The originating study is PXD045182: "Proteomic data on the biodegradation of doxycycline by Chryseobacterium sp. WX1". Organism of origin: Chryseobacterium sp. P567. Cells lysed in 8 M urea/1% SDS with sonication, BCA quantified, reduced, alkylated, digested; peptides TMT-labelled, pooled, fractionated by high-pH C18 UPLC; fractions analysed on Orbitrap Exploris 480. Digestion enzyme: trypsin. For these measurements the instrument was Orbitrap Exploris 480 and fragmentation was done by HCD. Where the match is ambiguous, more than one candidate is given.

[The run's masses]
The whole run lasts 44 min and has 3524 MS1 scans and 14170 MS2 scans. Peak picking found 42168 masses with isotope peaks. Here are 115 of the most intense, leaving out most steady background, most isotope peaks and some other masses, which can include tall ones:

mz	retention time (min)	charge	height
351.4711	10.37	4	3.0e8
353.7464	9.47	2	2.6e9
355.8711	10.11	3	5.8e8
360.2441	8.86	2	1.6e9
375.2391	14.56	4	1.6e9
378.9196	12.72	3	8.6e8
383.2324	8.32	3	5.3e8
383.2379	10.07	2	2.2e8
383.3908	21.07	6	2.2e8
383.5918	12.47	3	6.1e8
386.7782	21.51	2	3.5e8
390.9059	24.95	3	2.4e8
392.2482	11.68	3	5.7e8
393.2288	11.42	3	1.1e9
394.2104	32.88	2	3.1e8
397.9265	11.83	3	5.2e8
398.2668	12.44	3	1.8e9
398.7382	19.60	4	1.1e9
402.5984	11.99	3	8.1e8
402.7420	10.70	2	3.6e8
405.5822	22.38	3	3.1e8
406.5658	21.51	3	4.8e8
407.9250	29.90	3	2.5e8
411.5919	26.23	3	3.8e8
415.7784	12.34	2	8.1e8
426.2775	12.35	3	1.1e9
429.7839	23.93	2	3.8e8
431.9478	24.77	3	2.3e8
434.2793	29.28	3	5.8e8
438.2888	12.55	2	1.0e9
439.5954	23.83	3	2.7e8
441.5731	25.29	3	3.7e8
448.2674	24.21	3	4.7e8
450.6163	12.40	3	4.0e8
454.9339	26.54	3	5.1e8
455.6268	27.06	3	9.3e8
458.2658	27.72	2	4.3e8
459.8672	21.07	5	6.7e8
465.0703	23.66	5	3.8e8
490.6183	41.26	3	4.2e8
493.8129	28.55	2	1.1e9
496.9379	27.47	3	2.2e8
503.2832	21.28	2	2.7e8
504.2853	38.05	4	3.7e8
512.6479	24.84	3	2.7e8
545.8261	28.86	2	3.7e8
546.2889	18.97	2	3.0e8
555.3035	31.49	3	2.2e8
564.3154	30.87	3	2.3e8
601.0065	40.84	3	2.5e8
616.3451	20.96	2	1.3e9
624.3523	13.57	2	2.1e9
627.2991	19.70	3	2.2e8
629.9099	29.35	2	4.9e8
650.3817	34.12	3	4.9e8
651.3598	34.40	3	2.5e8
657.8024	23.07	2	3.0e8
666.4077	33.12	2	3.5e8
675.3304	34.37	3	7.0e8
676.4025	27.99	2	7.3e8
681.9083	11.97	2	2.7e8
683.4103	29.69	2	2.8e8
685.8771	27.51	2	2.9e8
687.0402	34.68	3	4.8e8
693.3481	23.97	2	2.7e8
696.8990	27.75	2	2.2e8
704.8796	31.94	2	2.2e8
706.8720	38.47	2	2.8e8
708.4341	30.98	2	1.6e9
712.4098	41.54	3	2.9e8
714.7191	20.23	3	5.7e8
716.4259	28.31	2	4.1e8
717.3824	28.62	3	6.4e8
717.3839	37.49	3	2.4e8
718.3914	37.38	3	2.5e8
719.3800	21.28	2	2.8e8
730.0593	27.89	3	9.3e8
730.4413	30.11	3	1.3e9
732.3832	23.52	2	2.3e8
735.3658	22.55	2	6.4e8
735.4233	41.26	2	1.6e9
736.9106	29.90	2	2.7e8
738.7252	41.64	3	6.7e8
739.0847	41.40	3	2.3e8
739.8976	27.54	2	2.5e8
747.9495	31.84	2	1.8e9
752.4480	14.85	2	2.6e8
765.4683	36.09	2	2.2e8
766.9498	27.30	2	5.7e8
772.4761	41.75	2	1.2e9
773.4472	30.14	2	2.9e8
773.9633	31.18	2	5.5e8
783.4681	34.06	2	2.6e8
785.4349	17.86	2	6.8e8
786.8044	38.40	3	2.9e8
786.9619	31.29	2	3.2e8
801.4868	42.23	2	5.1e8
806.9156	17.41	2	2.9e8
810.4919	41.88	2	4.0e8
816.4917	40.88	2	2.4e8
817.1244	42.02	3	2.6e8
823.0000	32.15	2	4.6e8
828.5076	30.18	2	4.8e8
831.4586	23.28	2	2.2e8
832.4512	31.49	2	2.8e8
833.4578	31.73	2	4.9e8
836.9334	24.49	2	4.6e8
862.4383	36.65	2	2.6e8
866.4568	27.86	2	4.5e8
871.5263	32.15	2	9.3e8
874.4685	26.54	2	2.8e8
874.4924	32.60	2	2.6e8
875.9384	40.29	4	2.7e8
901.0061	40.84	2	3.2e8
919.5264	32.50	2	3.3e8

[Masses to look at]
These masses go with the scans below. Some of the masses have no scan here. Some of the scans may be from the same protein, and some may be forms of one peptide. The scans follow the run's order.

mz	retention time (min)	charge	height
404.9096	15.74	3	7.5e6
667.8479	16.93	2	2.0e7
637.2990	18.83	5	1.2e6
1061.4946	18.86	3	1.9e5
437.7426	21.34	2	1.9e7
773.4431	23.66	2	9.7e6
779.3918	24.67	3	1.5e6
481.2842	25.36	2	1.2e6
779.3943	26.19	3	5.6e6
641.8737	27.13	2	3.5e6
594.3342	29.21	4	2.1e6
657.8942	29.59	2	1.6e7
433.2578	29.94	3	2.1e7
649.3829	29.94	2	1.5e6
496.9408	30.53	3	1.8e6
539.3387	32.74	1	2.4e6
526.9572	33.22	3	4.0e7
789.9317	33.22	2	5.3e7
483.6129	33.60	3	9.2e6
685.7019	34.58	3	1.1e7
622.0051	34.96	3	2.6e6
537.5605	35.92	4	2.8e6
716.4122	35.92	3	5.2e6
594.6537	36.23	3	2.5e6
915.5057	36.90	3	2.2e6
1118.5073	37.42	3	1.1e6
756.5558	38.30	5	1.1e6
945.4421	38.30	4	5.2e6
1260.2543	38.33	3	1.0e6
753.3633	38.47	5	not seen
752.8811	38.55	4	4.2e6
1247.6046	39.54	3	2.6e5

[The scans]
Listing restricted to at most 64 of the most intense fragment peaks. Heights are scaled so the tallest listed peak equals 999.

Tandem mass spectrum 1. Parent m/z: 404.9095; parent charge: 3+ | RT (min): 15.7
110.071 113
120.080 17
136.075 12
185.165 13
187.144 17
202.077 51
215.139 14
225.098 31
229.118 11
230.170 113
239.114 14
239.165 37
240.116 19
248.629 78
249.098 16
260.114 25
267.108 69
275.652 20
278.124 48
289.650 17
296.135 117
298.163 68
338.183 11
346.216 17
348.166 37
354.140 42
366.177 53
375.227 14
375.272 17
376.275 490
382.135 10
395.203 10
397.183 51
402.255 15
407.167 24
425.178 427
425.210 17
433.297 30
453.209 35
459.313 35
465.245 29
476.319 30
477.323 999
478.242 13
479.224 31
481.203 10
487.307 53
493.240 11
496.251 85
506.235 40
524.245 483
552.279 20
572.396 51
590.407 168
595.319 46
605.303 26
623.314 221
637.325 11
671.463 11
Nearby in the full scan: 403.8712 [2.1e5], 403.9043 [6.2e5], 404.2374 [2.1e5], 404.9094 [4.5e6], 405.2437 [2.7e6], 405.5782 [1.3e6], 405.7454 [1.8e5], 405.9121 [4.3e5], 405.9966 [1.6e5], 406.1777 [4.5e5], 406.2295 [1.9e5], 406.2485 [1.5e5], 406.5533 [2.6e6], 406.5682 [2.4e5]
Call: ASHEVVITK[+229.1629]
Conf.: 0.99
Lower-ranked matches: n/a
From: Translation initiation factor IF-2 (infB, A0A411DR33, Chryseobacterium indologenes)
Fragment annotation: [(376.28, "y1"), (477.32, "y2"), (239.17, "y2++"), (590.41, "y3"), (296.14, "b3"), (425.18, "b4"), (524.25, "b5"), (623.31, "b6"), (459.31, "y2-H2O"), (572.40, "y3-H2O"), (671.46, "y4-H2O"), (278.12, "b3-H2O"), (407.17, "b4-H2O"), (506.24, "b5-H2O"), (605.30, "b6-H2O"), (397.18, "a4"), (496.25, "a5"), (595.32, "a6"), (187.14, "int IT-CO"), (215.14, "int IT"), (225.10, "int SH"), (229.12, "int EV"), (239.11, "int HE-CO"), (249.10, "int HE-H2O"), (267.11, "int HE"), (348.17, "int HEV-H2O"), (354.14, "int SHE"), (366.18, "int HEV"), (453.21, "int SHEV"), (465.25, "int HEVV"), (110.07, "H immonium"), (230.17, "whole tag")]

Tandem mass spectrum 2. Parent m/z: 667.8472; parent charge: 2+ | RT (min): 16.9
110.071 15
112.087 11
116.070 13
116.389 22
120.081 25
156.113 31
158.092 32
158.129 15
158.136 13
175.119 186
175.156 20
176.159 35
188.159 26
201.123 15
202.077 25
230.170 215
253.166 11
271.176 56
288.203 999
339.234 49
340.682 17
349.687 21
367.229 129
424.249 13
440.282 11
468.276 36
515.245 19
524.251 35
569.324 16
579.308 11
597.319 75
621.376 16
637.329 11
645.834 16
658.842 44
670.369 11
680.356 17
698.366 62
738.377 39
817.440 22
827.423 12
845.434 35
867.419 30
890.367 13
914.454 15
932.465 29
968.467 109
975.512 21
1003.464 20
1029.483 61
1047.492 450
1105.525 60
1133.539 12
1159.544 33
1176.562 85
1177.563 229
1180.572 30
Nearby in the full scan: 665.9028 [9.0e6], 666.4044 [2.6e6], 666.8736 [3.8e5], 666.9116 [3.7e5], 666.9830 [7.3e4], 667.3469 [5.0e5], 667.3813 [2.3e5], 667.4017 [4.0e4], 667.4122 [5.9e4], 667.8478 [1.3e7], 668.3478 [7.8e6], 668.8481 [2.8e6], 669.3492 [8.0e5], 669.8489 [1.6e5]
Call: [+229.1629]-HTETFSDIR
Conf.: 0.99
Lower-ranked matches: n/a
From: Peptide deformylase (def, A0A4U8VP97, Chryseobacterium indologenes)
Fragment annotation: [(175.12, "y1"), (288.20, "y2"), (637.33, "y5"), (738.38, "y6"), (867.42, "y7"), (968.47, "y8"), (367.23, "b1"), (468.28, "b2"), (597.32, "b3"), (698.37, "b4"), (349.69, "b4++"), (845.43, "b5"), (932.47, "b6"), (1047.49, "b7"), (524.25, "b7++"), (158.09, "y1-NH3"), (271.18, "y2-NH3"), (579.31, "b3-H2O"), (680.36, "b4-H2O"), (340.68, "b4-H2O++"), (827.42, "b5-H2O"), (914.45, "b6-H2O"), (1029.48, "b7-H2O"), (515.25, "b7-H2O++"), (339.23, "a1"), (440.28, "a2"), (569.32, "a3"), (670.37, "a4"), (817.44, "a5"), (658.84, "p-H2O++"), (110.07, "H immonium"), (112.09, "R-NH3 immonium"), (120.08, "F immonium"), (230.17, "whole tag")]

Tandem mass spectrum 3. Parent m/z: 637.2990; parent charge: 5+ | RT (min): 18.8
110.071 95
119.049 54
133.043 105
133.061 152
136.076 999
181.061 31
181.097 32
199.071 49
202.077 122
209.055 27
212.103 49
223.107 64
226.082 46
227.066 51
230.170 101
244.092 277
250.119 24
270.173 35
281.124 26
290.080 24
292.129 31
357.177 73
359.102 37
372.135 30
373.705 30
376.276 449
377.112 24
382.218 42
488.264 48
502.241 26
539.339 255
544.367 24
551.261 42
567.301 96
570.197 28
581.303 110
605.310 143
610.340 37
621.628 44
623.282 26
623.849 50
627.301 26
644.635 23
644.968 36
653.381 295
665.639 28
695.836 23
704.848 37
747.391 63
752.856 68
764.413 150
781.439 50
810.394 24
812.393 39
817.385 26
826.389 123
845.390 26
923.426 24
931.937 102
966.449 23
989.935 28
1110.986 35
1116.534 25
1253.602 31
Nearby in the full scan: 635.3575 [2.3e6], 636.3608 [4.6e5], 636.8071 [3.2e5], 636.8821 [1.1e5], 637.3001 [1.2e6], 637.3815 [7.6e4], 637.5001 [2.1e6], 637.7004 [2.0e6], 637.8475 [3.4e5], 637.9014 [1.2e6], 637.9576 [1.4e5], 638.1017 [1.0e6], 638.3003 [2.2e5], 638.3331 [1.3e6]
Call: DQLVDHHTAVHHNFPNC[+57.0215]ESYQNYK[+229.1629]
Conf.: 0.99
Lower-ranked matches: n/a
From: Fe-S cluster assembly protein SufD (sufD, A0AAD1DYC4, Chryseobacterium indologenes)
Fragment annotation: [(376.28, "y1"), (539.34, "y2"), (270.17, "y2++"), (653.38, "y3"), (781.44, "y4"), (244.09, "b2"), (357.18, "b3"), (845.39, "b7"), (1116.53, "b10"), (1253.60, "b11"), (627.30, "b11++"), (695.84, "b12++"), (752.86, "b13++"), (502.24, "b13+++"), (826.39, "b14++"), (551.26, "b14+++"), (931.94, "b16++"), (621.63, "b16+++"), (764.41, "y4-NH3"), (226.08, "b2-H2O"), (227.07, "b2-NH3"), (817.39, "b14-H2O++"), (923.43, "b16-NH3++"), (1110.99, "b19-H2O++"), (212.10, "int PN"), (290.08, "int C[+57.0215]E"), (292.13, "int YQ"), (359.10, "int C[+57.0215]ES-H2O"), (372.14, "int PNC[+57.0215]"), (377.11, "int C[+57.0215]ES"), (110.07, "H immonium"), (133.04, "C(cam) immonium"), (136.08, "Y immonium"), (230.17, "whole tag")]

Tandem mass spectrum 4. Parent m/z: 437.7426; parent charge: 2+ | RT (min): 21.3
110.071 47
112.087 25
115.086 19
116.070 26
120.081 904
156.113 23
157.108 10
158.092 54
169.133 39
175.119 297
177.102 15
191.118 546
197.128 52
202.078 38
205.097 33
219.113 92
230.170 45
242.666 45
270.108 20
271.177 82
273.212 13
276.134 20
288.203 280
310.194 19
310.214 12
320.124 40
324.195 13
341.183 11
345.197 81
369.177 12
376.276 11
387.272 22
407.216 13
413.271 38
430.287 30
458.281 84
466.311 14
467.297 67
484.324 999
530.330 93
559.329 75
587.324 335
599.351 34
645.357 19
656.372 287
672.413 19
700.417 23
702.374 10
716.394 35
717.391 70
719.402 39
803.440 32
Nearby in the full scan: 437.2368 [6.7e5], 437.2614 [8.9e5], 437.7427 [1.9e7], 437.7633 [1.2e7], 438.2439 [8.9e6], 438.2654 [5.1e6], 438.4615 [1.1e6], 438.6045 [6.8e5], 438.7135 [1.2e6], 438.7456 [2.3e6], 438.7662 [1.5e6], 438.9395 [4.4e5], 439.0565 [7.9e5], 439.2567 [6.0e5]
Call: AFGDPVLR
Conf.: 0.99
Lower-ranked matches: n/a
From: Peptide deformylase (def, A0A4U8VP97, Chryseobacterium indologenes)
Fragment annotation: [(175.12, "y1"), (288.20, "y2"), (387.27, "y3"), (484.32, "y4"), (242.67, "y4++"), (599.35, "y5"), (656.37, "y6"), (803.44, "y7"), (219.11, "b2"), (276.13, "b3"), (157.11, "y1-H2O"), (158.09, "y1-NH3"), (271.18, "y2-NH3"), (466.31, "y4-H2O"), (467.30, "y4-NH3"), (191.12, "a2"), (169.13, "int PV-CO"), (177.10, "int FG-CO"), (197.13, "int PV"), (205.10, "int FG"), (270.11, "int GDP"), (310.21, "int PVL"), (320.12, "int FGD"), (369.18, "int GDPV"), (112.09, "R-NH3 immonium"), (120.08, "F immonium")]

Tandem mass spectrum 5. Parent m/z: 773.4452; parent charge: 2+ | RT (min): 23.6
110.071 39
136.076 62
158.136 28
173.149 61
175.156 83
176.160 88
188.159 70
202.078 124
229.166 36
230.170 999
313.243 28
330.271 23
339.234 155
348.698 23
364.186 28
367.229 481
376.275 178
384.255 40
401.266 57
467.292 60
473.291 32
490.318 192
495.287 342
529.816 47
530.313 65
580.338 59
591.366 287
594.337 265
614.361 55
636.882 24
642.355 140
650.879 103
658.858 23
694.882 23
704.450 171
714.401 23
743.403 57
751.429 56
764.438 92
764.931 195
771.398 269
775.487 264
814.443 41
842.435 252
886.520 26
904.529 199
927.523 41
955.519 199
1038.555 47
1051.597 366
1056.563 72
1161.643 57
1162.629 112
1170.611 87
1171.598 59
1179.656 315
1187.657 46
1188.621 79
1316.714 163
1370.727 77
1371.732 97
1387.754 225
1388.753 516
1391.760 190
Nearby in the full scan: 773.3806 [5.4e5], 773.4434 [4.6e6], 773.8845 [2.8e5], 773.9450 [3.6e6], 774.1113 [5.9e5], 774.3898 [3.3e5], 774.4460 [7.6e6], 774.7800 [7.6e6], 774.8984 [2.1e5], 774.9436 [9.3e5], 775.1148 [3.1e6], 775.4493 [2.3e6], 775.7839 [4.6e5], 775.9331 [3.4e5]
Call: [+229.1629]-HQFEALTNK[+229.1629]
Conf.: 0.99
Lower-ranked matches: n/a
From: RNA polymerase sigma-54 factor (rpoN, A0A411DJT4, Chryseobacterium indologenes)
Fragment annotation: [(376.28, "y1"), (490.32, "y2"), (591.37, "y3"), (704.45, "y4"), (775.49, "y5"), (904.53, "y6"), (1051.60, "y7"), (1179.66, "y8"), (367.23, "b1"), (495.29, "b2"), (642.36, "b3"), (771.40, "b4"), (842.44, "b5"), (955.52, "b6"), (1056.56, "b7"), (1170.61, "b8"), (473.29, "y2-NH3"), (886.52, "y6-H2O"), (1161.64, "y8-H2O"), (1162.63, "y8-NH3"), (1038.56, "b7-H2O"), (339.23, "a1"), (467.29, "a2"), (614.36, "a3"), (743.40, "a4"), (814.44, "a5"), (927.52, "a6"), (764.44, "p-H2O++"), (764.93, "p-NH3++"), (110.07, "H immonium"), (230.17, "whole tag")]

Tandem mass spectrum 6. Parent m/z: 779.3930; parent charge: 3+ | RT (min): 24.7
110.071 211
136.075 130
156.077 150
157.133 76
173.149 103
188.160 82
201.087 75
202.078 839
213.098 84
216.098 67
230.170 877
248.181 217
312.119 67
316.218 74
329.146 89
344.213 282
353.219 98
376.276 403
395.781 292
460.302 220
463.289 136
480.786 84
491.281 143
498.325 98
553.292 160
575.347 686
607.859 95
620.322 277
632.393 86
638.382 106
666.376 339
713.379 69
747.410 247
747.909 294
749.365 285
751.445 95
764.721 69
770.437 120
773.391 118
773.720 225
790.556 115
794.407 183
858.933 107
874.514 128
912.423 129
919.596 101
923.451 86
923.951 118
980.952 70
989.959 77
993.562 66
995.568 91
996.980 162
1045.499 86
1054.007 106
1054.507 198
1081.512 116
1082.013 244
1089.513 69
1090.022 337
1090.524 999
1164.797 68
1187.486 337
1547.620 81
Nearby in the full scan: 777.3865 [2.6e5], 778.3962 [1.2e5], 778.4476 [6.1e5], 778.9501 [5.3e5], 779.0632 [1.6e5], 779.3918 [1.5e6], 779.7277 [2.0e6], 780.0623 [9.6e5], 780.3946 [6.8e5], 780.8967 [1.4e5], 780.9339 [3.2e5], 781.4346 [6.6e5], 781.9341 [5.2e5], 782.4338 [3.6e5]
Call: [+229.1629]-NFEQ[+0.9840]YC[+57.0215]DTEEGK[+229.1629]K[+229.1629]
Conf.: 0.99
Lower-ranked matches: n/a
From: Phosphoenolpyruvate carboxykinase (ATP) (pckA, A0A411DR61, Chryseobacterium indologenes)
Fragment annotation: [(376.28, "y1"), (790.56, "y3"), (395.78, "y3++"), (919.60, "y4"), (460.30, "y4++"), (575.35, "y6++"), (794.41, "y9++"), (858.93, "y10++"), (923.45, "y11++"), (996.98, "y12++"), (344.21, "b1"), (491.28, "b2"), (620.32, "b3"), (749.37, "b4"), (912.42, "b5"), (1187.49, "b7"), (980.95, "b12++"), (316.22, "a1"), (463.29, "a2"), (773.39, "p-H2O+++"), (773.72, "p-NH3+++"), (136.08, "Y immonium"), (230.17, "whole tag"), (923.95, "y11++ M+1")]

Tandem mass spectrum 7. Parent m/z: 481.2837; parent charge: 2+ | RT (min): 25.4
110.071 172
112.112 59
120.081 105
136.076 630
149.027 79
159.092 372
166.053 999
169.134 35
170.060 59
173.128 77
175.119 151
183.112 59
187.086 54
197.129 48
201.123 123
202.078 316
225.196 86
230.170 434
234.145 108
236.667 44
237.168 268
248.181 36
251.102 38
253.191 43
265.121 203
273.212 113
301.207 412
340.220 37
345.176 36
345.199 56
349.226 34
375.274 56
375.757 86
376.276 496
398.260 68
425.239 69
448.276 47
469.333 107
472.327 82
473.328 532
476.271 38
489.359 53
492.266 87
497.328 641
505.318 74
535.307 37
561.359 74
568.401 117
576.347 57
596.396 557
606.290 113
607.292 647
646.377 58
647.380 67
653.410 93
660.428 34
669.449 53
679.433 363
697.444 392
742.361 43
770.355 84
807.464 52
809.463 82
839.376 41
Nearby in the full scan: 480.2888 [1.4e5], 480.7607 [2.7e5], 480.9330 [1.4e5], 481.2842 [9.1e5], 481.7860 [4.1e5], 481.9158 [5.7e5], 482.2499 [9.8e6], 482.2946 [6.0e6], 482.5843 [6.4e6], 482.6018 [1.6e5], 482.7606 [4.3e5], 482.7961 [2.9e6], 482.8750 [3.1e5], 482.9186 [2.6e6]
Call: [+229.1629]-APVVTVM[+15.9949]
Conf.: 0.99
Lower-ranked matches: n/a
From: Translation initiation factor IF-2 (infB, A0A411DR33, Chryseobacterium indologenes)
Fragment annotation: [(166.05, "y1"), (265.12, "y2"), (301.21, "b1"), (398.26, "b2"), (497.33, "b3"), (596.40, "b4"), (697.44, "b5"), (201.12, "y2-CH4SO"), (679.43, "b5-H2O"), (273.21, "a1"), (469.33, "a3"), (568.40, "a4"), (669.45, "a5"), (230.17, "whole tag")]

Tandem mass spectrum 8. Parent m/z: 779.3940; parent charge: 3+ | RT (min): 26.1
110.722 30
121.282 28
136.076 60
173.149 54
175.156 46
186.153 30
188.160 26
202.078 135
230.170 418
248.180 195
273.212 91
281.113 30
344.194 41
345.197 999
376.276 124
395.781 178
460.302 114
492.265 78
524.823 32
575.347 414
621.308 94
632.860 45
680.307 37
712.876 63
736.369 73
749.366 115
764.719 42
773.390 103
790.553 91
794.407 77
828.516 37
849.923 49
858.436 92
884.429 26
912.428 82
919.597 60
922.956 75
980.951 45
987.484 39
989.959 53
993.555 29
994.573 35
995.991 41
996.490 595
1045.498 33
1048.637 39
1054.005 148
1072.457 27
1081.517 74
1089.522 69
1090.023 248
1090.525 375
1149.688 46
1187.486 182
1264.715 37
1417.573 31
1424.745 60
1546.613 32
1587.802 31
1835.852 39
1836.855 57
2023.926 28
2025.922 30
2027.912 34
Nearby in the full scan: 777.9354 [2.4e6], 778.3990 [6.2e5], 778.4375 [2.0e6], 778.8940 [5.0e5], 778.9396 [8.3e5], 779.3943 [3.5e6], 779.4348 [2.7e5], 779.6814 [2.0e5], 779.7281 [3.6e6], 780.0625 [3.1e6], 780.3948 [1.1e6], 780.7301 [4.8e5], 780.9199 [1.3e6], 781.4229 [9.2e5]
Same precursor as scan 6. A modification may sit on another residue here, which would move the fragments between the two sites. The peaks in common include that scan's b12++, y1, y3, y3++, y4, y4++, y6++ and y9++.
Call: [+229.1629]-N[+0.9840]FEQYC[+57.0215]DTEEGK[+229.1629]K[+229.1629]
Conf.: 0.99
Lower-ranked matches: n/a
From: Phosphoenolpyruvate carboxykinase (ATP) (pckA, A0A411DR61, Chryseobacterium indologenes)
Fragment annotation: [(376.28, "y1"), (790.55, "y3"), (395.78, "y3++"), (919.60, "y4"), (460.30, "y4++"), (1048.64, "y5"), (524.82, "y5++"), (1149.69, "y6"), (575.35, "y6++"), (1264.72, "y7"), (632.86, "y7++"), (1424.75, "y8"), (712.88, "y8++"), (1587.80, "y9"), (794.41, "y9++"), (858.44, "y10++"), (922.96, "y11++"), (996.49, "y12++"), (345.20, "b1"), (492.27, "b2"), (621.31, "b3"), (749.37, "b4"), (912.43, "b5"), (1072.46, "b6"), (1187.49, "b7"), (1417.57, "b9"), (1546.61, "b10"), (980.95, "b12++"), (849.92, "y10-NH3++"), (987.48, "y12-H2O++"), (884.43, "a5"), (773.39, "p-H2O+++"), (136.08, "Y immonium"), (230.17, "whole tag")]

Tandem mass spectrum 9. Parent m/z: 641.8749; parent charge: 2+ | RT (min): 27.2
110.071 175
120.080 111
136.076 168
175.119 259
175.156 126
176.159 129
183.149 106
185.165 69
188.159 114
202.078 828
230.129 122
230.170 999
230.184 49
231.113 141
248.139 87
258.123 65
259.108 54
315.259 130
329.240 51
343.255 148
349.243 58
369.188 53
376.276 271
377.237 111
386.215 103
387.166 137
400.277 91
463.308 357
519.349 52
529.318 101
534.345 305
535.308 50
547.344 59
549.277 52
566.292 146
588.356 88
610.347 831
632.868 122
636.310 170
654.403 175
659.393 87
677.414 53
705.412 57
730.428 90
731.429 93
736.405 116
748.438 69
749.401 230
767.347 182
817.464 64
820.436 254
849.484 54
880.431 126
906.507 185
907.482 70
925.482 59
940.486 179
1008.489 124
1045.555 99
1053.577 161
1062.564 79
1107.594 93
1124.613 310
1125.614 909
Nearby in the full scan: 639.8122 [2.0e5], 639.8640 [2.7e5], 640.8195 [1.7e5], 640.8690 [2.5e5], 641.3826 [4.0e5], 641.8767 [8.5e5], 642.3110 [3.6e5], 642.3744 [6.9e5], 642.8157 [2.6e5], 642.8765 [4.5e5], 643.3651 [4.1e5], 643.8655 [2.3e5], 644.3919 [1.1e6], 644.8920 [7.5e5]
Call: [+229.1629]-LGFSDGTK[+229.1629]
Conf.: 0.75
Lower-ranked matches: n/a
From: Phosphoenolpyruvate carboxylase (EG352_00260, A0AAD0YS08, Chryseobacterium indologenes), if the peptide is right
Fragment annotation: [(376.28, "y1"), (534.35, "y3"), (736.41, "y5"), (940.49, "y7"), (343.26, "b1"), (400.28, "b2"), (547.34, "b3"), (749.40, "b5"), (315.26, "a1"), (519.35, "a3"), (632.87, "p-H2O++"), (120.08, "F immonium"), (230.17, "whole tag")]

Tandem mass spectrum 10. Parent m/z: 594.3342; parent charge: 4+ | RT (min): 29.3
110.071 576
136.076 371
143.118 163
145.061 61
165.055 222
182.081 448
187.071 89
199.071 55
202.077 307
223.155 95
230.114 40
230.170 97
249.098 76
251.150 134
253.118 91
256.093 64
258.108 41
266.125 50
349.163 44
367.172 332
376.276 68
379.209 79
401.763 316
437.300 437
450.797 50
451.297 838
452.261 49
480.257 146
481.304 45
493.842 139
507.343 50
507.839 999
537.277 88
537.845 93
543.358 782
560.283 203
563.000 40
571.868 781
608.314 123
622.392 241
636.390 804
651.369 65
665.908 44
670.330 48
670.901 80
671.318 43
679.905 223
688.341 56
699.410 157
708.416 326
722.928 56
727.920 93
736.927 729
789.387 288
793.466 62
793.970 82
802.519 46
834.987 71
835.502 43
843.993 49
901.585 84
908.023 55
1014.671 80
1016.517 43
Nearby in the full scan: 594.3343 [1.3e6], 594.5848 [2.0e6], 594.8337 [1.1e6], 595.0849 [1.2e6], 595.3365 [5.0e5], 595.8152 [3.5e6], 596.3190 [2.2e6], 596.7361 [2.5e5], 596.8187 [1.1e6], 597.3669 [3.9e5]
Call: [+229.1629]-K[+229.1629]TNVIAGESGGITQHIGAY
Conf.: 0.99
Lower-ranked matches: n/a
From: Translation initiation factor IF-2 (infB, A0A411DR33, Chryseobacterium indologenes)
Fragment annotation: [(182.08, "y1"), (253.12, "y2"), (560.28, "y5"), (688.34, "y6"), (789.39, "y7"), (1016.52, "y10"), (802.52, "b3"), (401.76, "b3++"), (901.59, "b4"), (451.30, "b4++"), (1014.67, "b5"), (507.84, "b5++"), (543.36, "b6++"), (571.87, "b7++"), (636.39, "b8++"), (679.91, "b9++"), (708.42, "b10++"), (736.93, "b11++"), (793.47, "b12++"), (843.99, "b13++"), (908.02, "b14++"), (651.37, "b15+++"), (671.32, "y6-NH3"), (670.90, "b9-H2O++"), (699.41, "b10-H2O++"), (727.92, "b11-H2O++"), (834.99, "b13-H2O++"), (145.06, "int SG"), (187.07, "int GE"), (223.16, "int HI-CO"), (230.11, "int TQ"), (251.15, "int HI"), (258.11, "int AGE"), (266.13, "int QH"), (349.16, "int TQH-H2O"), (367.17, "int TQH"), (379.21, "int QHI"), (480.26, "int ITQH"), (110.07, "H immonium"), (136.08, "Y immonium"), (230.17, "whole tag"), (793.97, "b12++ M+1")]

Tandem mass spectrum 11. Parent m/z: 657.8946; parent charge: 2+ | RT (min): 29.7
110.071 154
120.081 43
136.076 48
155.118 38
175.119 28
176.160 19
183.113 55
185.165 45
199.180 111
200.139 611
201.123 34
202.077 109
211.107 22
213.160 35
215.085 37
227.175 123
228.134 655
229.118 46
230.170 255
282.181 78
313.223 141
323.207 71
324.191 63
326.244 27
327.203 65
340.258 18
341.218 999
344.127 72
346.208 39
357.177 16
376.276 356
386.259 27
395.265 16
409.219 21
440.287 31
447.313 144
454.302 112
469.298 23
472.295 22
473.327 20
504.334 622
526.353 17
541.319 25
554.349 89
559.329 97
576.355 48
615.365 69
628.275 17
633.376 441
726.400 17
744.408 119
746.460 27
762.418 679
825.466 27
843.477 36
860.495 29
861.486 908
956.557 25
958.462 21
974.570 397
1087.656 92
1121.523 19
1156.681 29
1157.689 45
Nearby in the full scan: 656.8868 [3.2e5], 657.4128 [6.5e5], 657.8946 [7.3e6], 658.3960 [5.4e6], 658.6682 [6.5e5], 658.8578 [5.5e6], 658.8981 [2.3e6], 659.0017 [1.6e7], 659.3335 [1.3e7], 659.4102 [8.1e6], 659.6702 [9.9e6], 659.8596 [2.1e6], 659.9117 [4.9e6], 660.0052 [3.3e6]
Call: NLLIVEEGAK[+229.1629]
Conf.: 0.99
Lower-ranked matches: n/a
From: Fe-S cluster assembly protein SufD (sufD, A0AAD1DYC4, Chryseobacterium indologenes)
Fragment annotation: [(376.28, "y1"), (447.31, "y2"), (504.33, "y3"), (633.38, "y4"), (762.42, "y5"), (861.49, "y6"), (974.57, "y7"), (1087.66, "y8"), (228.13, "b2"), (341.22, "b3"), (454.30, "b4"), (615.37, "y4-H2O"), (744.41, "y5-H2O"), (843.48, "y6-H2O"), (956.56, "y7-H2O"), (211.11, "b2-NH3"), (323.21, "b3-H2O"), (324.19, "b3-NH3"), (200.14, "a2"), (313.22, "a3"), (185.17, "int IV-CO"), (199.18, "int LL-CO"), (201.12, "int VE-CO"), (213.16, "int IV"), (227.18, "int LL"), (229.12, "int VE"), (326.24, "int LIV"), (340.26, "int LLI"), (230.17, "whole tag")]

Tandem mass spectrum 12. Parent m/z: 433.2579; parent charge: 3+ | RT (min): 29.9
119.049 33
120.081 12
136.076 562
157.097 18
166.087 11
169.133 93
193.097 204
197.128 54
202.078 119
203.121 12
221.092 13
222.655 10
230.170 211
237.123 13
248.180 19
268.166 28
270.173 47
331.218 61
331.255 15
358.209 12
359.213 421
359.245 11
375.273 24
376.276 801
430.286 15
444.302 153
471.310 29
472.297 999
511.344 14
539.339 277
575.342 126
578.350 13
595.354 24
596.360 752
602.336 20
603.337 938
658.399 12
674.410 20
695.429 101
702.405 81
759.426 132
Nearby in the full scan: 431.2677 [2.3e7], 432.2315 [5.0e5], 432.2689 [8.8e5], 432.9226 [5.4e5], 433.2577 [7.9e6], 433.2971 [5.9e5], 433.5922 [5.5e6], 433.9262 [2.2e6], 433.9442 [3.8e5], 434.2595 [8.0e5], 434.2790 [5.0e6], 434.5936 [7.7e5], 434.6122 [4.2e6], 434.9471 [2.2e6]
Call: [+229.1629]-EIMVGYK[+229.1629]
Conf.: 0.99
Lower-ranked matches: n/a
From: Cell shape-determining protein MreB (mreB, A0A1Z3W6U4, Chryseobacterium indologenes)
Fragment annotation: [(376.28, "y1"), (539.34, "y2"), (270.17, "y2++"), (596.36, "y3"), (695.43, "y4"), (359.21, "b1"), (472.30, "b2"), (603.34, "b3"), (702.41, "b4"), (759.43, "b5"), (359.25, "y1-NH3"), (578.35, "y3-H2O"), (331.22, "a1"), (444.30, "a2"), (575.34, "a3"), (674.41, "a4"), (157.10, "int VG"), (193.10, "int GY-CO"), (221.09, "int GY"), (136.08, "Y immonium"), (230.17, "whole tag")]

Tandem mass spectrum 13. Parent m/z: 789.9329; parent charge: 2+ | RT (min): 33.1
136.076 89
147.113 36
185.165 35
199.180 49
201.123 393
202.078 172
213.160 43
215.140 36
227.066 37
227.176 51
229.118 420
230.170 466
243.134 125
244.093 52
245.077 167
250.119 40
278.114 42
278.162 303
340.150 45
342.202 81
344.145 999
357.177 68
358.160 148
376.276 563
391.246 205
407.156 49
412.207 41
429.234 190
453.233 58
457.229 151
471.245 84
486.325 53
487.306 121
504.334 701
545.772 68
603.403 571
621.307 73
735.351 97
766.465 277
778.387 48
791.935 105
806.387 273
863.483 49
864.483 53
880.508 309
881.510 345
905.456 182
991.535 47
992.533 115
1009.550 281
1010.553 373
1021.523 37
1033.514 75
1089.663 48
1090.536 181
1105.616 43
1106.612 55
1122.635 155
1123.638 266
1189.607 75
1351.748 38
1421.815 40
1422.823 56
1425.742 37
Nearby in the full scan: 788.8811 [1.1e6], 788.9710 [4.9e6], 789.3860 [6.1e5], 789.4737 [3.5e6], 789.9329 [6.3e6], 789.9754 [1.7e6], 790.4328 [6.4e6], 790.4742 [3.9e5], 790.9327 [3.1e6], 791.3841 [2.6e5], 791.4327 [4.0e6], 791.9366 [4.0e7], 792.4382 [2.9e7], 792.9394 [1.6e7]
Call: VEDILENYVQK[+229.1629]
Conf.: 0.99
Lower-ranked matches: n/a
From: RNA polymerase sigma-54 factor (rpoN, A0A411DJT4, Chryseobacterium indologenes)
Fragment annotation: [(376.28, "y1"), (504.33, "y2"), (603.40, "y3"), (766.47, "y4"), (880.51, "y5"), (1009.55, "y6"), (1122.64, "y7"), (229.12, "b2"), (344.15, "b3"), (457.23, "b4"), (486.33, "y2-H2O"), (487.31, "y2-NH3"), (863.48, "y5-NH3"), (991.54, "y6-H2O"), (992.53, "y6-NH3"), (1105.62, "y7-NH3"), (201.12, "a2"), (429.23, "a4"), (199.18, "int IL-CO"), (215.14, "int LE-CO"), (227.07, "int ED-H2O"), (227.18, "int IL"), (243.13, "int LE"), (244.09, "int EN"), (245.08, "int ED"), (250.12, "int NY-CO"), (278.11, "int NY"), (340.15, "int EDI-H2O"), (342.20, "int DIL"), (357.18, "int LEN"), (358.16, "int EDI"), (407.16, "int ENY"), (471.25, "int EDIL"), (136.08, "Y immonium"), (230.17, "whole tag"), (864.48, "y5-NH3 M+1"), (881.51, "y5 M+1"), (1106.61, "y7-NH3 M+1")]

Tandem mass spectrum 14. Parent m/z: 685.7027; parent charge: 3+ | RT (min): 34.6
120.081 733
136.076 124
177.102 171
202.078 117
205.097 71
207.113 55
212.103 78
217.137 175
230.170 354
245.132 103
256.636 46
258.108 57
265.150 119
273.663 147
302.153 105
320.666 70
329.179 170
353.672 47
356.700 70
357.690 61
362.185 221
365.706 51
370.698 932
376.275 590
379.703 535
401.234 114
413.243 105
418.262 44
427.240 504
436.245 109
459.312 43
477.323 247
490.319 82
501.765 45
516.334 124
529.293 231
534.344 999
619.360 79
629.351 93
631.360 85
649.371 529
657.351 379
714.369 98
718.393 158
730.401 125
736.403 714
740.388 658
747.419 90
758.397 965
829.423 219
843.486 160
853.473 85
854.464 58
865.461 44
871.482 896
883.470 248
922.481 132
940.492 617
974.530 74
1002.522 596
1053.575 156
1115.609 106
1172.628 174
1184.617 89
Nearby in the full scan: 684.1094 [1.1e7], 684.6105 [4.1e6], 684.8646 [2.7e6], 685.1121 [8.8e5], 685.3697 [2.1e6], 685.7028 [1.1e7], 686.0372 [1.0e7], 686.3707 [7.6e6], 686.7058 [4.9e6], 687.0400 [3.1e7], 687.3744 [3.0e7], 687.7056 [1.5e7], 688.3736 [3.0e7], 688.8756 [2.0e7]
Call: [+229.1629]-GNQQTIMLGFSDGTK[+229.1629]
Conf.: 0.99
Lower-ranked matches: n/a
From: Phosphoenolpyruvate carboxylase (EG352_00260, A0AAD0YS08, Chryseobacterium indologenes)
Fragment annotation: [(376.28, "y1"), (477.32, "y2"), (534.34, "y3"), (649.37, "y4"), (736.40, "y5"), (883.47, "y6"), (940.49, "y7"), (1053.58, "y8"), (1184.62, "y9"), (401.23, "b2"), (529.29, "b3"), (657.35, "b4"), (758.40, "b5"), (871.48, "b6"), (1002.52, "b7"), (1115.61, "b8"), (1172.63, "b9"), (459.31, "y2-H2O"), (516.33, "y3-H2O"), (631.36, "y4-H2O"), (718.39, "y5-H2O"), (865.46, "y6-H2O"), (922.48, "y7-H2O"), (740.39, "b5-H2O"), (853.47, "b6-H2O"), (730.40, "a5"), (843.49, "a6"), (974.53, "a7"), (177.10, "int GF-CO"), (205.10, "int GF"), (217.14, "int IM-CO"), (245.13, "int IM"), (302.15, "int MLG"), (120.08, "F immonium"), (230.17, "whole tag")]

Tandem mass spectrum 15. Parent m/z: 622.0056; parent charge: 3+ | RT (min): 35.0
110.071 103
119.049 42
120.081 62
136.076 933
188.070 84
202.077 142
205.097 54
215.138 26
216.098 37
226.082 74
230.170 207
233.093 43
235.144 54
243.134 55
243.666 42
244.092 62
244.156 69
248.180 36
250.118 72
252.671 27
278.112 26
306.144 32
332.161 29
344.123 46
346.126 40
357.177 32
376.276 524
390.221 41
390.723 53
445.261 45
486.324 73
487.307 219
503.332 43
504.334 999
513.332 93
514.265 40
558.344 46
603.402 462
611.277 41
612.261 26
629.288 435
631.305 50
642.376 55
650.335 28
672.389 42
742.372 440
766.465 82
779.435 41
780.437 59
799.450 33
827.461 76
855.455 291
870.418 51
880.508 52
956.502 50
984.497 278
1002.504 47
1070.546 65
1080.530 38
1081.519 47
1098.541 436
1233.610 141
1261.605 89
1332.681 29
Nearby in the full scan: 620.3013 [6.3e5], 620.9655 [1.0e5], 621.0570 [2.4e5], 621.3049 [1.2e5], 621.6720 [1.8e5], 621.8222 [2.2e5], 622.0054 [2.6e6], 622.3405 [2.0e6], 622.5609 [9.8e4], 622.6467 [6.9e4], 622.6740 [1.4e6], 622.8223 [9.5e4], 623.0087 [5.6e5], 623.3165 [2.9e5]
Relative to scan 13, this peptide measures about 285.14 Da heavier. The peaks in common include scan 13's y1, y2, y3, y4 and y5. Moved by the same mass: that scan's b2 to 514.27 (b4 here), b3 to 629.29 (b5 here), b4 to 742.37 (b6 here).
Call: ERVEDILENYVQK[+229.1629]
Conf.: 0.99
Lower-ranked matches: n/a
From: RNA polymerase sigma-54 factor (rpoN, A0A411DJT4, Chryseobacterium indologenes)
Fragment annotation: [(376.28, "y1"), (504.33, "y2"), (252.67, "y2++"), (603.40, "y3"), (766.47, "y4"), (880.51, "y5"), (514.27, "b4"), (629.29, "b5"), (742.37, "b6"), (855.46, "b7"), (984.50, "b8"), (1098.54, "b9"), (1261.61, "b10"), (631.31, "b10++"), (486.32, "y2-H2O"), (487.31, "y2-NH3"), (244.16, "y2-NH3++"), (611.28, "b5-H2O"), (612.26, "b5-NH3"), (306.14, "b5-H2O++"), (1080.53, "b9-H2O"), (1081.52, "b9-NH3"), (827.46, "a7"), (956.50, "a8"), (1070.55, "a9"), (1233.61, "a10"), (215.14, "int LE-CO"), (216.10, "int EN-CO"), (226.08, "int EN-H2O"), (243.13, "int LE"), (244.09, "int EN"), (250.12, "int NY-CO"), (278.11, "int NY"), (357.18, "int LEN"), (136.08, "Y immonium"), (230.17, "whole tag")]

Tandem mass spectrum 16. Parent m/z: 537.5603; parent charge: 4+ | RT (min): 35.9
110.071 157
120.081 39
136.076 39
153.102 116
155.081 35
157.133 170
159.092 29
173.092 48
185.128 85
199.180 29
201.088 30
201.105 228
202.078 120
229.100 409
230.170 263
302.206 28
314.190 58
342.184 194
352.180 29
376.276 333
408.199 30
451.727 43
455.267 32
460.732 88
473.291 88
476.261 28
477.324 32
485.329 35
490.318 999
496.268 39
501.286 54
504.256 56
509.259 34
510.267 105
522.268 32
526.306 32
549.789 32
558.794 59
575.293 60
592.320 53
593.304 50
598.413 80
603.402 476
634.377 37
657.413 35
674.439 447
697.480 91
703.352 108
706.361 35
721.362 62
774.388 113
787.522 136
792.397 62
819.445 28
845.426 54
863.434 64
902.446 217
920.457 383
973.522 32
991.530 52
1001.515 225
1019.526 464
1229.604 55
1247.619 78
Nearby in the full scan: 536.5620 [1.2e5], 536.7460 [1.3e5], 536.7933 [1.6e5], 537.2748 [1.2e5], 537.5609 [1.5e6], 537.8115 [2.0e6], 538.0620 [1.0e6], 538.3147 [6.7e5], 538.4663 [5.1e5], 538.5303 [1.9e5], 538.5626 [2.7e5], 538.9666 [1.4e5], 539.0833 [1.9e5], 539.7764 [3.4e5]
Call: EAIAHAQAAGVPMIIAINK[+229.1629]
Conf.: 0.99
Lower-ranked matches: n/a
From: Translation initiation factor IF-2 (infB, A0A411DR33, Chryseobacterium indologenes)
Fragment annotation: [(376.28, "y1"), (490.32, "y2"), (603.40, "y3"), (302.21, "y3++"), (674.44, "y4"), (787.52, "y5"), (201.09, "b2"), (522.27, "b5"), (593.30, "b6"), (721.36, "b7"), (792.40, "b8"), (863.43, "b9"), (920.46, "b10"), (460.73, "b10++"), (1019.53, "b11"), (510.27, "b11++"), (558.79, "b12++"), (1247.62, "b13"), (473.29, "y2-NH3"), (657.41, "y4-NH3"), (504.26, "b5-H2O"), (575.29, "b6-H2O"), (703.35, "b7-H2O"), (352.18, "b7-H2O++"), (774.39, "b8-H2O"), (845.43, "b9-H2O"), (902.45, "b10-H2O"), (451.73, "b10-H2O++"), (1001.52, "b11-H2O"), (549.79, "b12-H2O++"), (1229.60, "b13-H2O"), (173.09, "a2"), (991.53, "a11"), (157.13, "int AI-CO"), (185.13, "int AI"), (201.11, "int PM-CO"), (229.10, "int PM"), (342.18, "int PMI"), (408.20, "int AHAQ"), (455.27, "int PMII"), (526.31, "int PMIIA"), (110.07, "H immonium"), (230.17, "whole tag")]

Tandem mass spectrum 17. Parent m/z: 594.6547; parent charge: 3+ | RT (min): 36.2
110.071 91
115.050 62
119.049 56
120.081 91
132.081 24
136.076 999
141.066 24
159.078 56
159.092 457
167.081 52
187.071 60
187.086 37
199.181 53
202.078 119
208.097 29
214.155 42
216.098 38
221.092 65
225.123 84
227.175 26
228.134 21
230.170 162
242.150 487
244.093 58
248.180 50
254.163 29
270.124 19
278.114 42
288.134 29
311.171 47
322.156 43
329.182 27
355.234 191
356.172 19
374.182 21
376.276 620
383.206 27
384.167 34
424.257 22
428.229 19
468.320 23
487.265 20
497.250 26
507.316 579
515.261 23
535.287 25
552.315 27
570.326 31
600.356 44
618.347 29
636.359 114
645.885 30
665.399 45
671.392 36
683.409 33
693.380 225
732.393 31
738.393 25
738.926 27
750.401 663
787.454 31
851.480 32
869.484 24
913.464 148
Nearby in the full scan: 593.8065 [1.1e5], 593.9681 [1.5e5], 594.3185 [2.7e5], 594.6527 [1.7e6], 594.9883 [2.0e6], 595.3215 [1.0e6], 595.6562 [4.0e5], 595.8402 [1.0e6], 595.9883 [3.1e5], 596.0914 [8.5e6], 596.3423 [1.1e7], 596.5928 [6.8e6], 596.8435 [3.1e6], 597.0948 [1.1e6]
Call: LQIIGGTWYGGEMK[+229.1629]
Conf.: 0.99
Lower-ranked matches: n/a
From: Phosphoenolpyruvate carboxykinase (ATP) (pckA, A0A411DR61, Chryseobacterium indologenes)
Fragment annotation: [(376.28, "y1"), (507.32, "y2"), (254.16, "y2++"), (636.36, "y3"), (693.38, "y4"), (750.40, "y5"), (913.46, "y6"), (242.15, "b2"), (355.23, "b3"), (468.32, "b4"), (683.41, "b7"), (869.48, "b8"), (618.35, "y3-H2O"), (732.39, "y5-H2O"), (225.12, "b2-NH3"), (665.40, "b7-H2O"), (851.48, "b8-H2O"), (214.16, "a2"), (115.05, "int GG"), (141.07, "int GT-H2O"), (159.08, "int GT"), (187.07, "int GE"), (199.18, "int II-CO"), (216.10, "int GGT"), (221.09, "int YG"), (227.18, "int II"), (228.13, "int IGG"), (244.09, "int GGE"), (270.12, "int TW-H2O"), (278.11, "int YGG"), (288.13, "int TW"), (329.18, "int IGGT"), (136.08, "Y immonium"), (159.09, "W immonium"), (230.17, "whole tag")]

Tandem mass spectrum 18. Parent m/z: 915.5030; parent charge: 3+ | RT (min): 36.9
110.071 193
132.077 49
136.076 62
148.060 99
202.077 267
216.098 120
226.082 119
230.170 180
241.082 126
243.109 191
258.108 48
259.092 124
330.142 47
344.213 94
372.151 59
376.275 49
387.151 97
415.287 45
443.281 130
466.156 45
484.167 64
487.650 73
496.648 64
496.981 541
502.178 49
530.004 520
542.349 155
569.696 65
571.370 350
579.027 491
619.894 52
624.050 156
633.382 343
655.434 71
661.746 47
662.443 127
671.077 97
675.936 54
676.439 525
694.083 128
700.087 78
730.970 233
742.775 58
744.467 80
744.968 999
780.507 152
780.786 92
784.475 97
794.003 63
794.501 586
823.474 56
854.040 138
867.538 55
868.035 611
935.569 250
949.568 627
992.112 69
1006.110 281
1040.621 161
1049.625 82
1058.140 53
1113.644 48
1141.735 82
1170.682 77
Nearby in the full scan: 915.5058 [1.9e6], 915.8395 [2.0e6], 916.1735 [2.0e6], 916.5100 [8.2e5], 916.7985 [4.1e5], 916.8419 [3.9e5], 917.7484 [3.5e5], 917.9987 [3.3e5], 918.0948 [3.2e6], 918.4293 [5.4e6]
Call: [+229.1629]-NVVIEK[+229.1629]PIHVFYISQNQEE
Conf.: 0.99
Lower-ranked matches: n/a
From: Fe-S cluster assembly protein SufD (sufD, A0AAD1DYC4, Chryseobacterium indologenes)
Fragment annotation: [(148.06, "y1"), (344.21, "b1"), (443.28, "b2"), (542.35, "b3"), (655.43, "b4"), (784.48, "b5"), (1141.74, "b6"), (571.37, "b6++"), (619.89, "b7++"), (676.44, "b8++"), (744.97, "b9++"), (794.50, "b10++"), (868.04, "b11++"), (949.57, "b12++"), (1006.11, "b13++"), (1049.63, "b14++"), (1170.68, "b16++"), (259.09, "y2-H2O"), (387.15, "y3-H2O"), (502.18, "y4-NH3"), (1040.62, "b14-H2O++"), (415.29, "a2"), (216.10, "int SQ"), (243.11, "int QN"), (258.11, "int QE"), (330.14, "int SQN"), (372.15, "int NQE"), (110.07, "H immonium"), (136.08, "Y immonium"), (230.17, "whole tag")]

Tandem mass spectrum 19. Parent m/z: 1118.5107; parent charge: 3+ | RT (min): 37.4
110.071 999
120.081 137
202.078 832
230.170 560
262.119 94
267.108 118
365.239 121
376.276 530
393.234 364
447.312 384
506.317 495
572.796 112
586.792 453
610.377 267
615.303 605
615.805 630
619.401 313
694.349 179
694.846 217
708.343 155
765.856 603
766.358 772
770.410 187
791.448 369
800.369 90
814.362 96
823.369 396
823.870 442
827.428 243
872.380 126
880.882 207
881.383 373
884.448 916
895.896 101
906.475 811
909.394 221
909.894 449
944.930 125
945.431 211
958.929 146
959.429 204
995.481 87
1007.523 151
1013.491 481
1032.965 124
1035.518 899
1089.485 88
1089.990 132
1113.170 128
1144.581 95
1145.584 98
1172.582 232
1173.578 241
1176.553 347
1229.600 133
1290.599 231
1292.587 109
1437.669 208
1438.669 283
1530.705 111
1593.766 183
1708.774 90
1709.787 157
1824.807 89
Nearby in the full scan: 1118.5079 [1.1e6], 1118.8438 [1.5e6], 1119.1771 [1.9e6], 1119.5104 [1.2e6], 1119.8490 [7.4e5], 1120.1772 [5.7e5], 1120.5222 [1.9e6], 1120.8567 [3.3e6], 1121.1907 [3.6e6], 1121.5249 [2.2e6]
Call: [+229.1629]-YLIGDDEHGWDN[+0.9840]N[+0.9840]GVFNYEGGC[+57.0215]YAK[+229.1629]
Conf.: 0.99
Lower-ranked matches: n/a
From: Phosphoenolpyruvate carboxykinase (ATP) (pckA, A0A411DR61, Chryseobacterium indologenes)
Fragment annotation: [(376.28, "y1"), (447.31, "y2"), (610.38, "y3"), (770.41, "y4"), (827.43, "y5"), (884.45, "y6"), (1013.49, "y7"), (1176.55, "y8"), (1290.60, "y9"), (1437.67, "y10"), (1593.77, "y12"), (1708.77, "y13"), (393.23, "b1"), (506.32, "b2"), (619.40, "b3"), (791.45, "b5"), (906.48, "b6"), (1035.52, "b7"), (1172.58, "b8"), (586.79, "b8++"), (1229.60, "b9"), (615.30, "b9++"), (708.34, "b10++"), (1530.71, "b11"), (765.86, "b11++"), (823.37, "b12++"), (880.88, "b13++"), (909.39, "b14++"), (958.93, "b15++"), (1089.49, "b17++"), (995.48, "y7-H2O"), (814.36, "b12-H2O++"), (365.24, "a1"), (1007.52, "a7"), (1144.58, "a8"), (262.12, "int FN"), (267.11, "int EH"), (110.07, "H immonium"), (120.08, "F immonium"), (230.17, "whole tag"), (615.81, "b9++ M+1"), (766.36, "b11++ M+1"), (823.87, "b12++ M+1"), (881.38, "b13++ M+1"), (909.89, "b14++ M+1"), (959.43, "b15++ M+1"), (1089.99, "b17++ M+1"), (1145.58, "a8 M+1"), (1173.58, "b8 M+1"), (1438.67, "y10 M+1"), (1709.79, "y13 M+1")]

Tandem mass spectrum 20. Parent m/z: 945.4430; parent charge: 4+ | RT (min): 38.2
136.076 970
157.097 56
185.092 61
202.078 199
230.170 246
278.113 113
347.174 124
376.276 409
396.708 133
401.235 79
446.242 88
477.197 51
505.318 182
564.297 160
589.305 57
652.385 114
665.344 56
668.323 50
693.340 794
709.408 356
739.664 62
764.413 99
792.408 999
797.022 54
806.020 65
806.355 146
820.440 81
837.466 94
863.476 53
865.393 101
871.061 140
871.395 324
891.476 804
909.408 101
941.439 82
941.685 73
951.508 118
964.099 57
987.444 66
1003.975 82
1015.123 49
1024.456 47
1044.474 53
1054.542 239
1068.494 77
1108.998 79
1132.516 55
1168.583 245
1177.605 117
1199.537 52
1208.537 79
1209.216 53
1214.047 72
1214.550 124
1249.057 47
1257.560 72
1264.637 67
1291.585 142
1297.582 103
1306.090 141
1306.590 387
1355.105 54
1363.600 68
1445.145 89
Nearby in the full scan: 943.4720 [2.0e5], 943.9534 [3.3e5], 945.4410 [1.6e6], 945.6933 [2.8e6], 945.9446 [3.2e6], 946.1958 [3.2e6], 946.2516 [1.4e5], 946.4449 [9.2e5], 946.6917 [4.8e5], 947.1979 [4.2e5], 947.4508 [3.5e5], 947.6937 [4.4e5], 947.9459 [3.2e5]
Call: [+229.1629]-GNYEVVYNPSYEELYQAEVSPENQGFEK[+229.1629], carrying a calcium ion in place of two protons (+37.947 Da) at an undetermined site
Conf.: 0.90
Lower-ranked matches: n/a
From: Phosphoenolpyruvate carboxykinase (ATP) (pckA, A0A411DR61, Chryseobacterium indologenes)
Fragment annotation: [(376.28, "y1"), (505.32, "y2"), (652.39, "y3"), (709.41, "y4"), (837.47, "y5"), (951.51, "y6"), (1177.61, "y8"), (589.31, "y8++"), (1264.64, "y9"), (865.39, "y13++"), (1132.52, "y17++"), (1214.05, "y18++"), (1257.56, "y19++"), (1306.09, "y20++"), (401.24, "b2"), (564.30, "b3"), (693.34, "b4"), (792.41, "b5"), (891.48, "b6"), (1054.54, "b7"), (1168.58, "b8"), (820.44, "y5-NH3"), (1249.06, "y19-NH3++"), (1297.58, "y20-NH3++"), (665.34, "a4"), (764.41, "a5"), (863.48, "a6"), (157.10, "int PS-CO"), (185.09, "int PS"), (278.11, "int NY"), (477.20, "int PSYE"), (136.08, "Y immonium"), (230.17, "whole tag"), (1214.55, "y18++ M+1"), (1306.59, "y20++ M+1")]

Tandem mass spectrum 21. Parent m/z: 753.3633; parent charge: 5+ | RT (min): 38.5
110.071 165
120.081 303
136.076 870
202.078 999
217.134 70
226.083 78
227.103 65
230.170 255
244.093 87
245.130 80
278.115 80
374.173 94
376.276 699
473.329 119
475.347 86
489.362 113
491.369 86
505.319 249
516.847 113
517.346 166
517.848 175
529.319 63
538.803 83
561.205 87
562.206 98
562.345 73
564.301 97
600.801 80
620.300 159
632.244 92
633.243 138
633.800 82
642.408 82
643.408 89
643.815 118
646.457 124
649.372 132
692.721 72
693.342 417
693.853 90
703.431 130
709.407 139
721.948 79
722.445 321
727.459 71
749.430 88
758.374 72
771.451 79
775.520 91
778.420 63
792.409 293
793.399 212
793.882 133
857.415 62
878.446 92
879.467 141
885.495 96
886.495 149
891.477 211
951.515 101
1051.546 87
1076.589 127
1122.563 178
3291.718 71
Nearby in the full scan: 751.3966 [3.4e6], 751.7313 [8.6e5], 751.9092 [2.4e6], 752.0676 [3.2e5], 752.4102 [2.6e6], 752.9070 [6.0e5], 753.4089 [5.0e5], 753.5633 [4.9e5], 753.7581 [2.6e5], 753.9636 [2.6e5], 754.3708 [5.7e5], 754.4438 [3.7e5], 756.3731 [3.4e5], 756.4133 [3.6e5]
Call: [+229.1629]-GNYEVVYNPSYEELYQAEVSPENQGFEK[+229.1629] with a sodium ion in place of a proton (+21.982 Da) (unlocalised)
Conf.: 0.40
Lower-ranked matches: n/a
From: Phosphoenolpyruvate carboxykinase (ATP) (pckA, A0A411DR61, Chryseobacterium indologenes), if the peptide is right
Fragment annotation: [(376.28, "y1"), (505.32, "y2"), (709.41, "y4"), (951.52, "y6"), (643.82, "y9++"), (793.40, "y12++"), (857.42, "y13++"), (564.30, "b3"), (693.34, "b4"), (792.41, "b5"), (891.48, "b6"), (120.08, "F immonium"), (136.08, "Y immonium"), (230.17, "whole tag")]

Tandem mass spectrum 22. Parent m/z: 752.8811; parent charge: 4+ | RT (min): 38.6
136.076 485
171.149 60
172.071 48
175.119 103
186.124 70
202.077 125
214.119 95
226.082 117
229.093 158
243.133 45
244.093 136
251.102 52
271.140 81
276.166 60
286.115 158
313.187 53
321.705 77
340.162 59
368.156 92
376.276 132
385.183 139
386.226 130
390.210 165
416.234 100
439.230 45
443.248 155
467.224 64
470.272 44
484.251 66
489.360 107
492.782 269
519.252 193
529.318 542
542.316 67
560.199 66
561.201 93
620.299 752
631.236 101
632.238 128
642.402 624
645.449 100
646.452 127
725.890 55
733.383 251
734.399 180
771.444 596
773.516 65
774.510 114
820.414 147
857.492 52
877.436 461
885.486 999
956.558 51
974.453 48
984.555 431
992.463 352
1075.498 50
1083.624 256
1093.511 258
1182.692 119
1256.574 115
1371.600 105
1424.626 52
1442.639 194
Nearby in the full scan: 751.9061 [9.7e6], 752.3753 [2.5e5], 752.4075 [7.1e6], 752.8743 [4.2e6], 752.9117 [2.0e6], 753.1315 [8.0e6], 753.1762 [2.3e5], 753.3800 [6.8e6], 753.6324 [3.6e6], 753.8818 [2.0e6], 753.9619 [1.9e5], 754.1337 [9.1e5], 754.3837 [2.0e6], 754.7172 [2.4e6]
Call: [+229.1629]-DALLENVVVNNGVADYTDGSITENTR
Conf.: 0.99
Lower-ranked matches: n/a
From: Phosphoenolpyruvate carboxykinase (ATP) (pckA, A0A411DR61, Chryseobacterium indologenes)
Fragment annotation: [(175.12, "y1"), (276.17, "y2"), (390.21, "y3"), (519.25, "y4"), (620.30, "y5"), (733.38, "y6"), (820.41, "y7"), (877.44, "y8"), (992.46, "y9"), (1093.51, "y10"), (1256.57, "y11"), (1371.60, "y12"), (1442.64, "y13"), (416.23, "b2"), (529.32, "b3"), (642.40, "b4"), (771.44, "b5"), (885.49, "b6"), (984.56, "b7"), (1083.62, "b8"), (1182.69, "b9"), (974.45, "y9-H2O"), (1075.50, "y10-H2O"), (1424.63, "y13-H2O"), (857.49, "a6"), (956.56, "a7"), (172.07, "int NG"), (186.12, "int NV-CO"), (214.12, "int NV"), (226.08, "int EN-H2O"), (229.09, "int NN"), (243.13, "int LE"), (244.09, "int EN"), (271.14, "int NGV"), (286.12, "int NNG"), (313.19, "int NVV"), (385.18, "int VNNG"), (136.08, "Y immonium")]

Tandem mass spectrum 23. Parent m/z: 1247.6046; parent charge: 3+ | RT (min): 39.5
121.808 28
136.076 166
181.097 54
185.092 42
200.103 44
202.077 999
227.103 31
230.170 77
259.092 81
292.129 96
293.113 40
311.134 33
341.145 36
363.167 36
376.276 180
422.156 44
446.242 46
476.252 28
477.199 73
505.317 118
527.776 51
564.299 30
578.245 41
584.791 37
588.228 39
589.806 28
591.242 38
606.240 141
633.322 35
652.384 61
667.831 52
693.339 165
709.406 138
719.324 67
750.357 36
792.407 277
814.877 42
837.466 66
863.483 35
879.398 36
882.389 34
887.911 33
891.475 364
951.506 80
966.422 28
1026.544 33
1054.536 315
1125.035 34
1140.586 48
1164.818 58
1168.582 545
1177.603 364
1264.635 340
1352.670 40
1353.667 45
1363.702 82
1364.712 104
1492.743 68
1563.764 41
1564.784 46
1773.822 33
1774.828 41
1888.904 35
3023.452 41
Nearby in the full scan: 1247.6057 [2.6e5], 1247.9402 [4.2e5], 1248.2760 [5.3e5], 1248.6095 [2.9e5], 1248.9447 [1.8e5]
Compared with scan 20, the neutral mass is about 37.95 Da lighter. Shared peaks include scan 20's y1, y2, y3, y4, y5, y6, y8 and y9.
Call: [+229.1629]-GNYEVVYNPSYEELYQAEVSPENQGFEK[+229.1629]
Conf.: 0.99
Lower-ranked matches: n/a
From: Phosphoenolpyruvate carboxykinase (ATP) (pckA, A0A411DR61, Chryseobacterium indologenes)
Fragment annotation: [(376.28, "y1"), (505.32, "y2"), (652.38, "y3"), (709.41, "y4"), (837.47, "y5"), (951.51, "y6"), (476.25, "y6++"), (1177.60, "y8"), (1264.64, "y9"), (1363.70, "y10"), (1492.74, "y11"), (564.30, "b3"), (693.34, "b4"), (792.41, "b5"), (891.48, "b6"), (1054.54, "b7"), (1168.58, "b8"), (1352.67, "b10"), (1773.82, "b13"), (863.48, "a6"), (1026.54, "a7"), (1140.59, "a8"), (185.09, "int PS"), (200.10, "int QA"), (227.10, "int PE"), (259.09, "int EE"), (292.13, "int YQ"), (293.11, "int YE"), (341.15, "int PEN"), (363.17, "int YQA"), (422.16, "int YEE"), (477.20, "int PSYE"), (606.24, "int PSYEE"), (719.32, "int PSYEEL"), (136.08, "Y immonium"), (230.17, "whole tag"), (1353.67, "b10 M+1"), (1364.71, "y10 M+1"), (1774.83, "b13 M+1")]

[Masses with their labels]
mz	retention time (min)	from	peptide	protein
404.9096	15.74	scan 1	ASHEVVITK[+229.1629]	infB
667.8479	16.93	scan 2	[+229.1629]-HTETFSDIR	def
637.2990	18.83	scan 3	DQLVDHHTAVHHNFPNC[+57.0215]ESYQNYK[+229.1629]	sufD
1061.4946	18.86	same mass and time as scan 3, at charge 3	DQLVDHHTAVHHNFPNC[+57.0215]ESYQNYK[+229.1629]	sufD
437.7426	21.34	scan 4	AFGDPVLR	def
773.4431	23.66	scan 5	[+229.1629]-HQFEALTNK[+229.1629]	rpoN
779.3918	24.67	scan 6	[+229.1629]-NFEQ[+0.9840]YC[+57.0215]DTEEGK[+229.1629]K[+229.1629]	pckA
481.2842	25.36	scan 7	[+229.1629]-APVVTVM[+15.9949]	infB
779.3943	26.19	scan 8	[+229.1629]-N[+0.9840]FEQYC[+57.0215]DTEEGK[+229.1629]K[+229.1629]	pckA
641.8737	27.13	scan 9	[+229.1629]-LGFSDGTK[+229.1629] (uncertain)	Phosphoenolpyruvate carboxylase (A0AAD0YS08), if the peptide is right
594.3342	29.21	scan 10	[+229.1629]-K[+229.1629]TNVIAGESGGITQHIGAY	infB
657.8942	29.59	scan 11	NLLIVEEGAK[+229.1629]	sufD
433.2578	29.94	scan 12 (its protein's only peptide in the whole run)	[+229.1629]-EIMVGYK[+229.1629]	mreB (rests on one peptide)
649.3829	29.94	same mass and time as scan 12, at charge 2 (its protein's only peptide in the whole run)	[+229.1629]-EIMVGYK[+229.1629]	mreB (rests on one peptide)
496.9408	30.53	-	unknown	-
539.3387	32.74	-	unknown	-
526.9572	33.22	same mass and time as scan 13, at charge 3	VEDILENYVQK[+229.1629]	rpoN
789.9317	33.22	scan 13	VEDILENYVQK[+229.1629]	rpoN
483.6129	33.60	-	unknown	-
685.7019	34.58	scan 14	[+229.1629]-GNQQTIMLGFSDGTK[+229.1629]	Phosphoenolpyruvate carboxylase (A0AAD0YS08)
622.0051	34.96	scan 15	ERVEDILENYVQK[+229.1629]	rpoN
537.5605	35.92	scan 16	EAIAHAQAAGVPMIIAINK[+229.1629]	infB
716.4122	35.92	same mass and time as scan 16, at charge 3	EAIAHAQAAGVPMIIAINK[+229.1629]	infB
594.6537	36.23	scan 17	LQIIGGTWYGGEMK[+229.1629]	pckA
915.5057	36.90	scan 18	[+229.1629]-NVVIEK[+229.1629]PIHVFYISQNQEE	sufD
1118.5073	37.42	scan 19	[+229.1629]-YLIGDDEHGWDN[+0.9840]N[+0.9840]GVFNYEGGC[+57.0215]YAK[+229.1629]	pckA
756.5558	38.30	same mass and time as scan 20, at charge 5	[+229.1629]-GNYEVVYNPSYEELYQAEVSPENQGFEK[+229.1629], carrying a calcium ion in place of two protons (+37.947 Da) at an undetermined site	pckA
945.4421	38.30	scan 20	[+229.1629]-GNYEVVYNPSYEELYQAEVSPENQGFEK[+229.1629], carrying a calcium ion in place of two protons (+37.947 Da) at an undetermined site	pckA
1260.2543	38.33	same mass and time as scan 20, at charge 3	[+229.1629]-GNYEVVYNPSYEELYQAEVSPENQGFEK[+229.1629] with a calcium ion in place of two protons (+37.947 Da) (unlocalised)	pckA
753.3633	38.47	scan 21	[+229.1629]-GNYEVVYNPSYEELYQAEVSPENQGFEK[+229.1629] + a sodium ion in place of a proton (+21.982 Da) (site open) (only a guess)	pckA, if the peptide is right
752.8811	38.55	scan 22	[+229.1629]-DALLENVVVNNGVADYTDGSITENTR	pckA
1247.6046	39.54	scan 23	[+229.1629]-GNYEVVYNPSYEELYQAEVSPENQGFEK[+229.1629]	pckA

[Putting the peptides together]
- Scans 1, 7, 10 and 16: 4 peptides of Translation initiation factor IF-2 (infB, A0A411DR33, Chryseobacterium indologenes). These scans cover residues 60-68, 487-493, 509-527 and 578-596 of its 989 residues.
- Scans 2 and 4: 2 peptides of Peptide deformylase (def, A0A4U8VP97, Chryseobacterium indologenes). These scans cover residues 7-14 and 132-140 of its 190 residues.
- Scans 3, 11 and 18: 3 peptides of Fe-S cluster assembly protein SufD (sufD, A0AAD1DYC4, Chryseobacterium indologenes). These scans cover residues 158-176, 184-193 and 290-313 of its 435 residues.
- Scans 5, 13 and 15: 3 peptides of RNA polymerase sigma-54 factor (rpoN, A0A411DJT4, Chryseobacterium indologenes). These scans cover residues 172-184 and 222-230 of its 487 residues.
- Scans 6, 8, 17, 19, 20, 22 and 23: 5 peptides of Phosphoenolpyruvate carboxykinase (ATP) (pckA, A0A411DR61, Chryseobacterium indologenes). These scans cover residues 17-44, 194-207, 259-283, 302-327 and 513-525 of its 538 residues. Scan 21 may belong here too.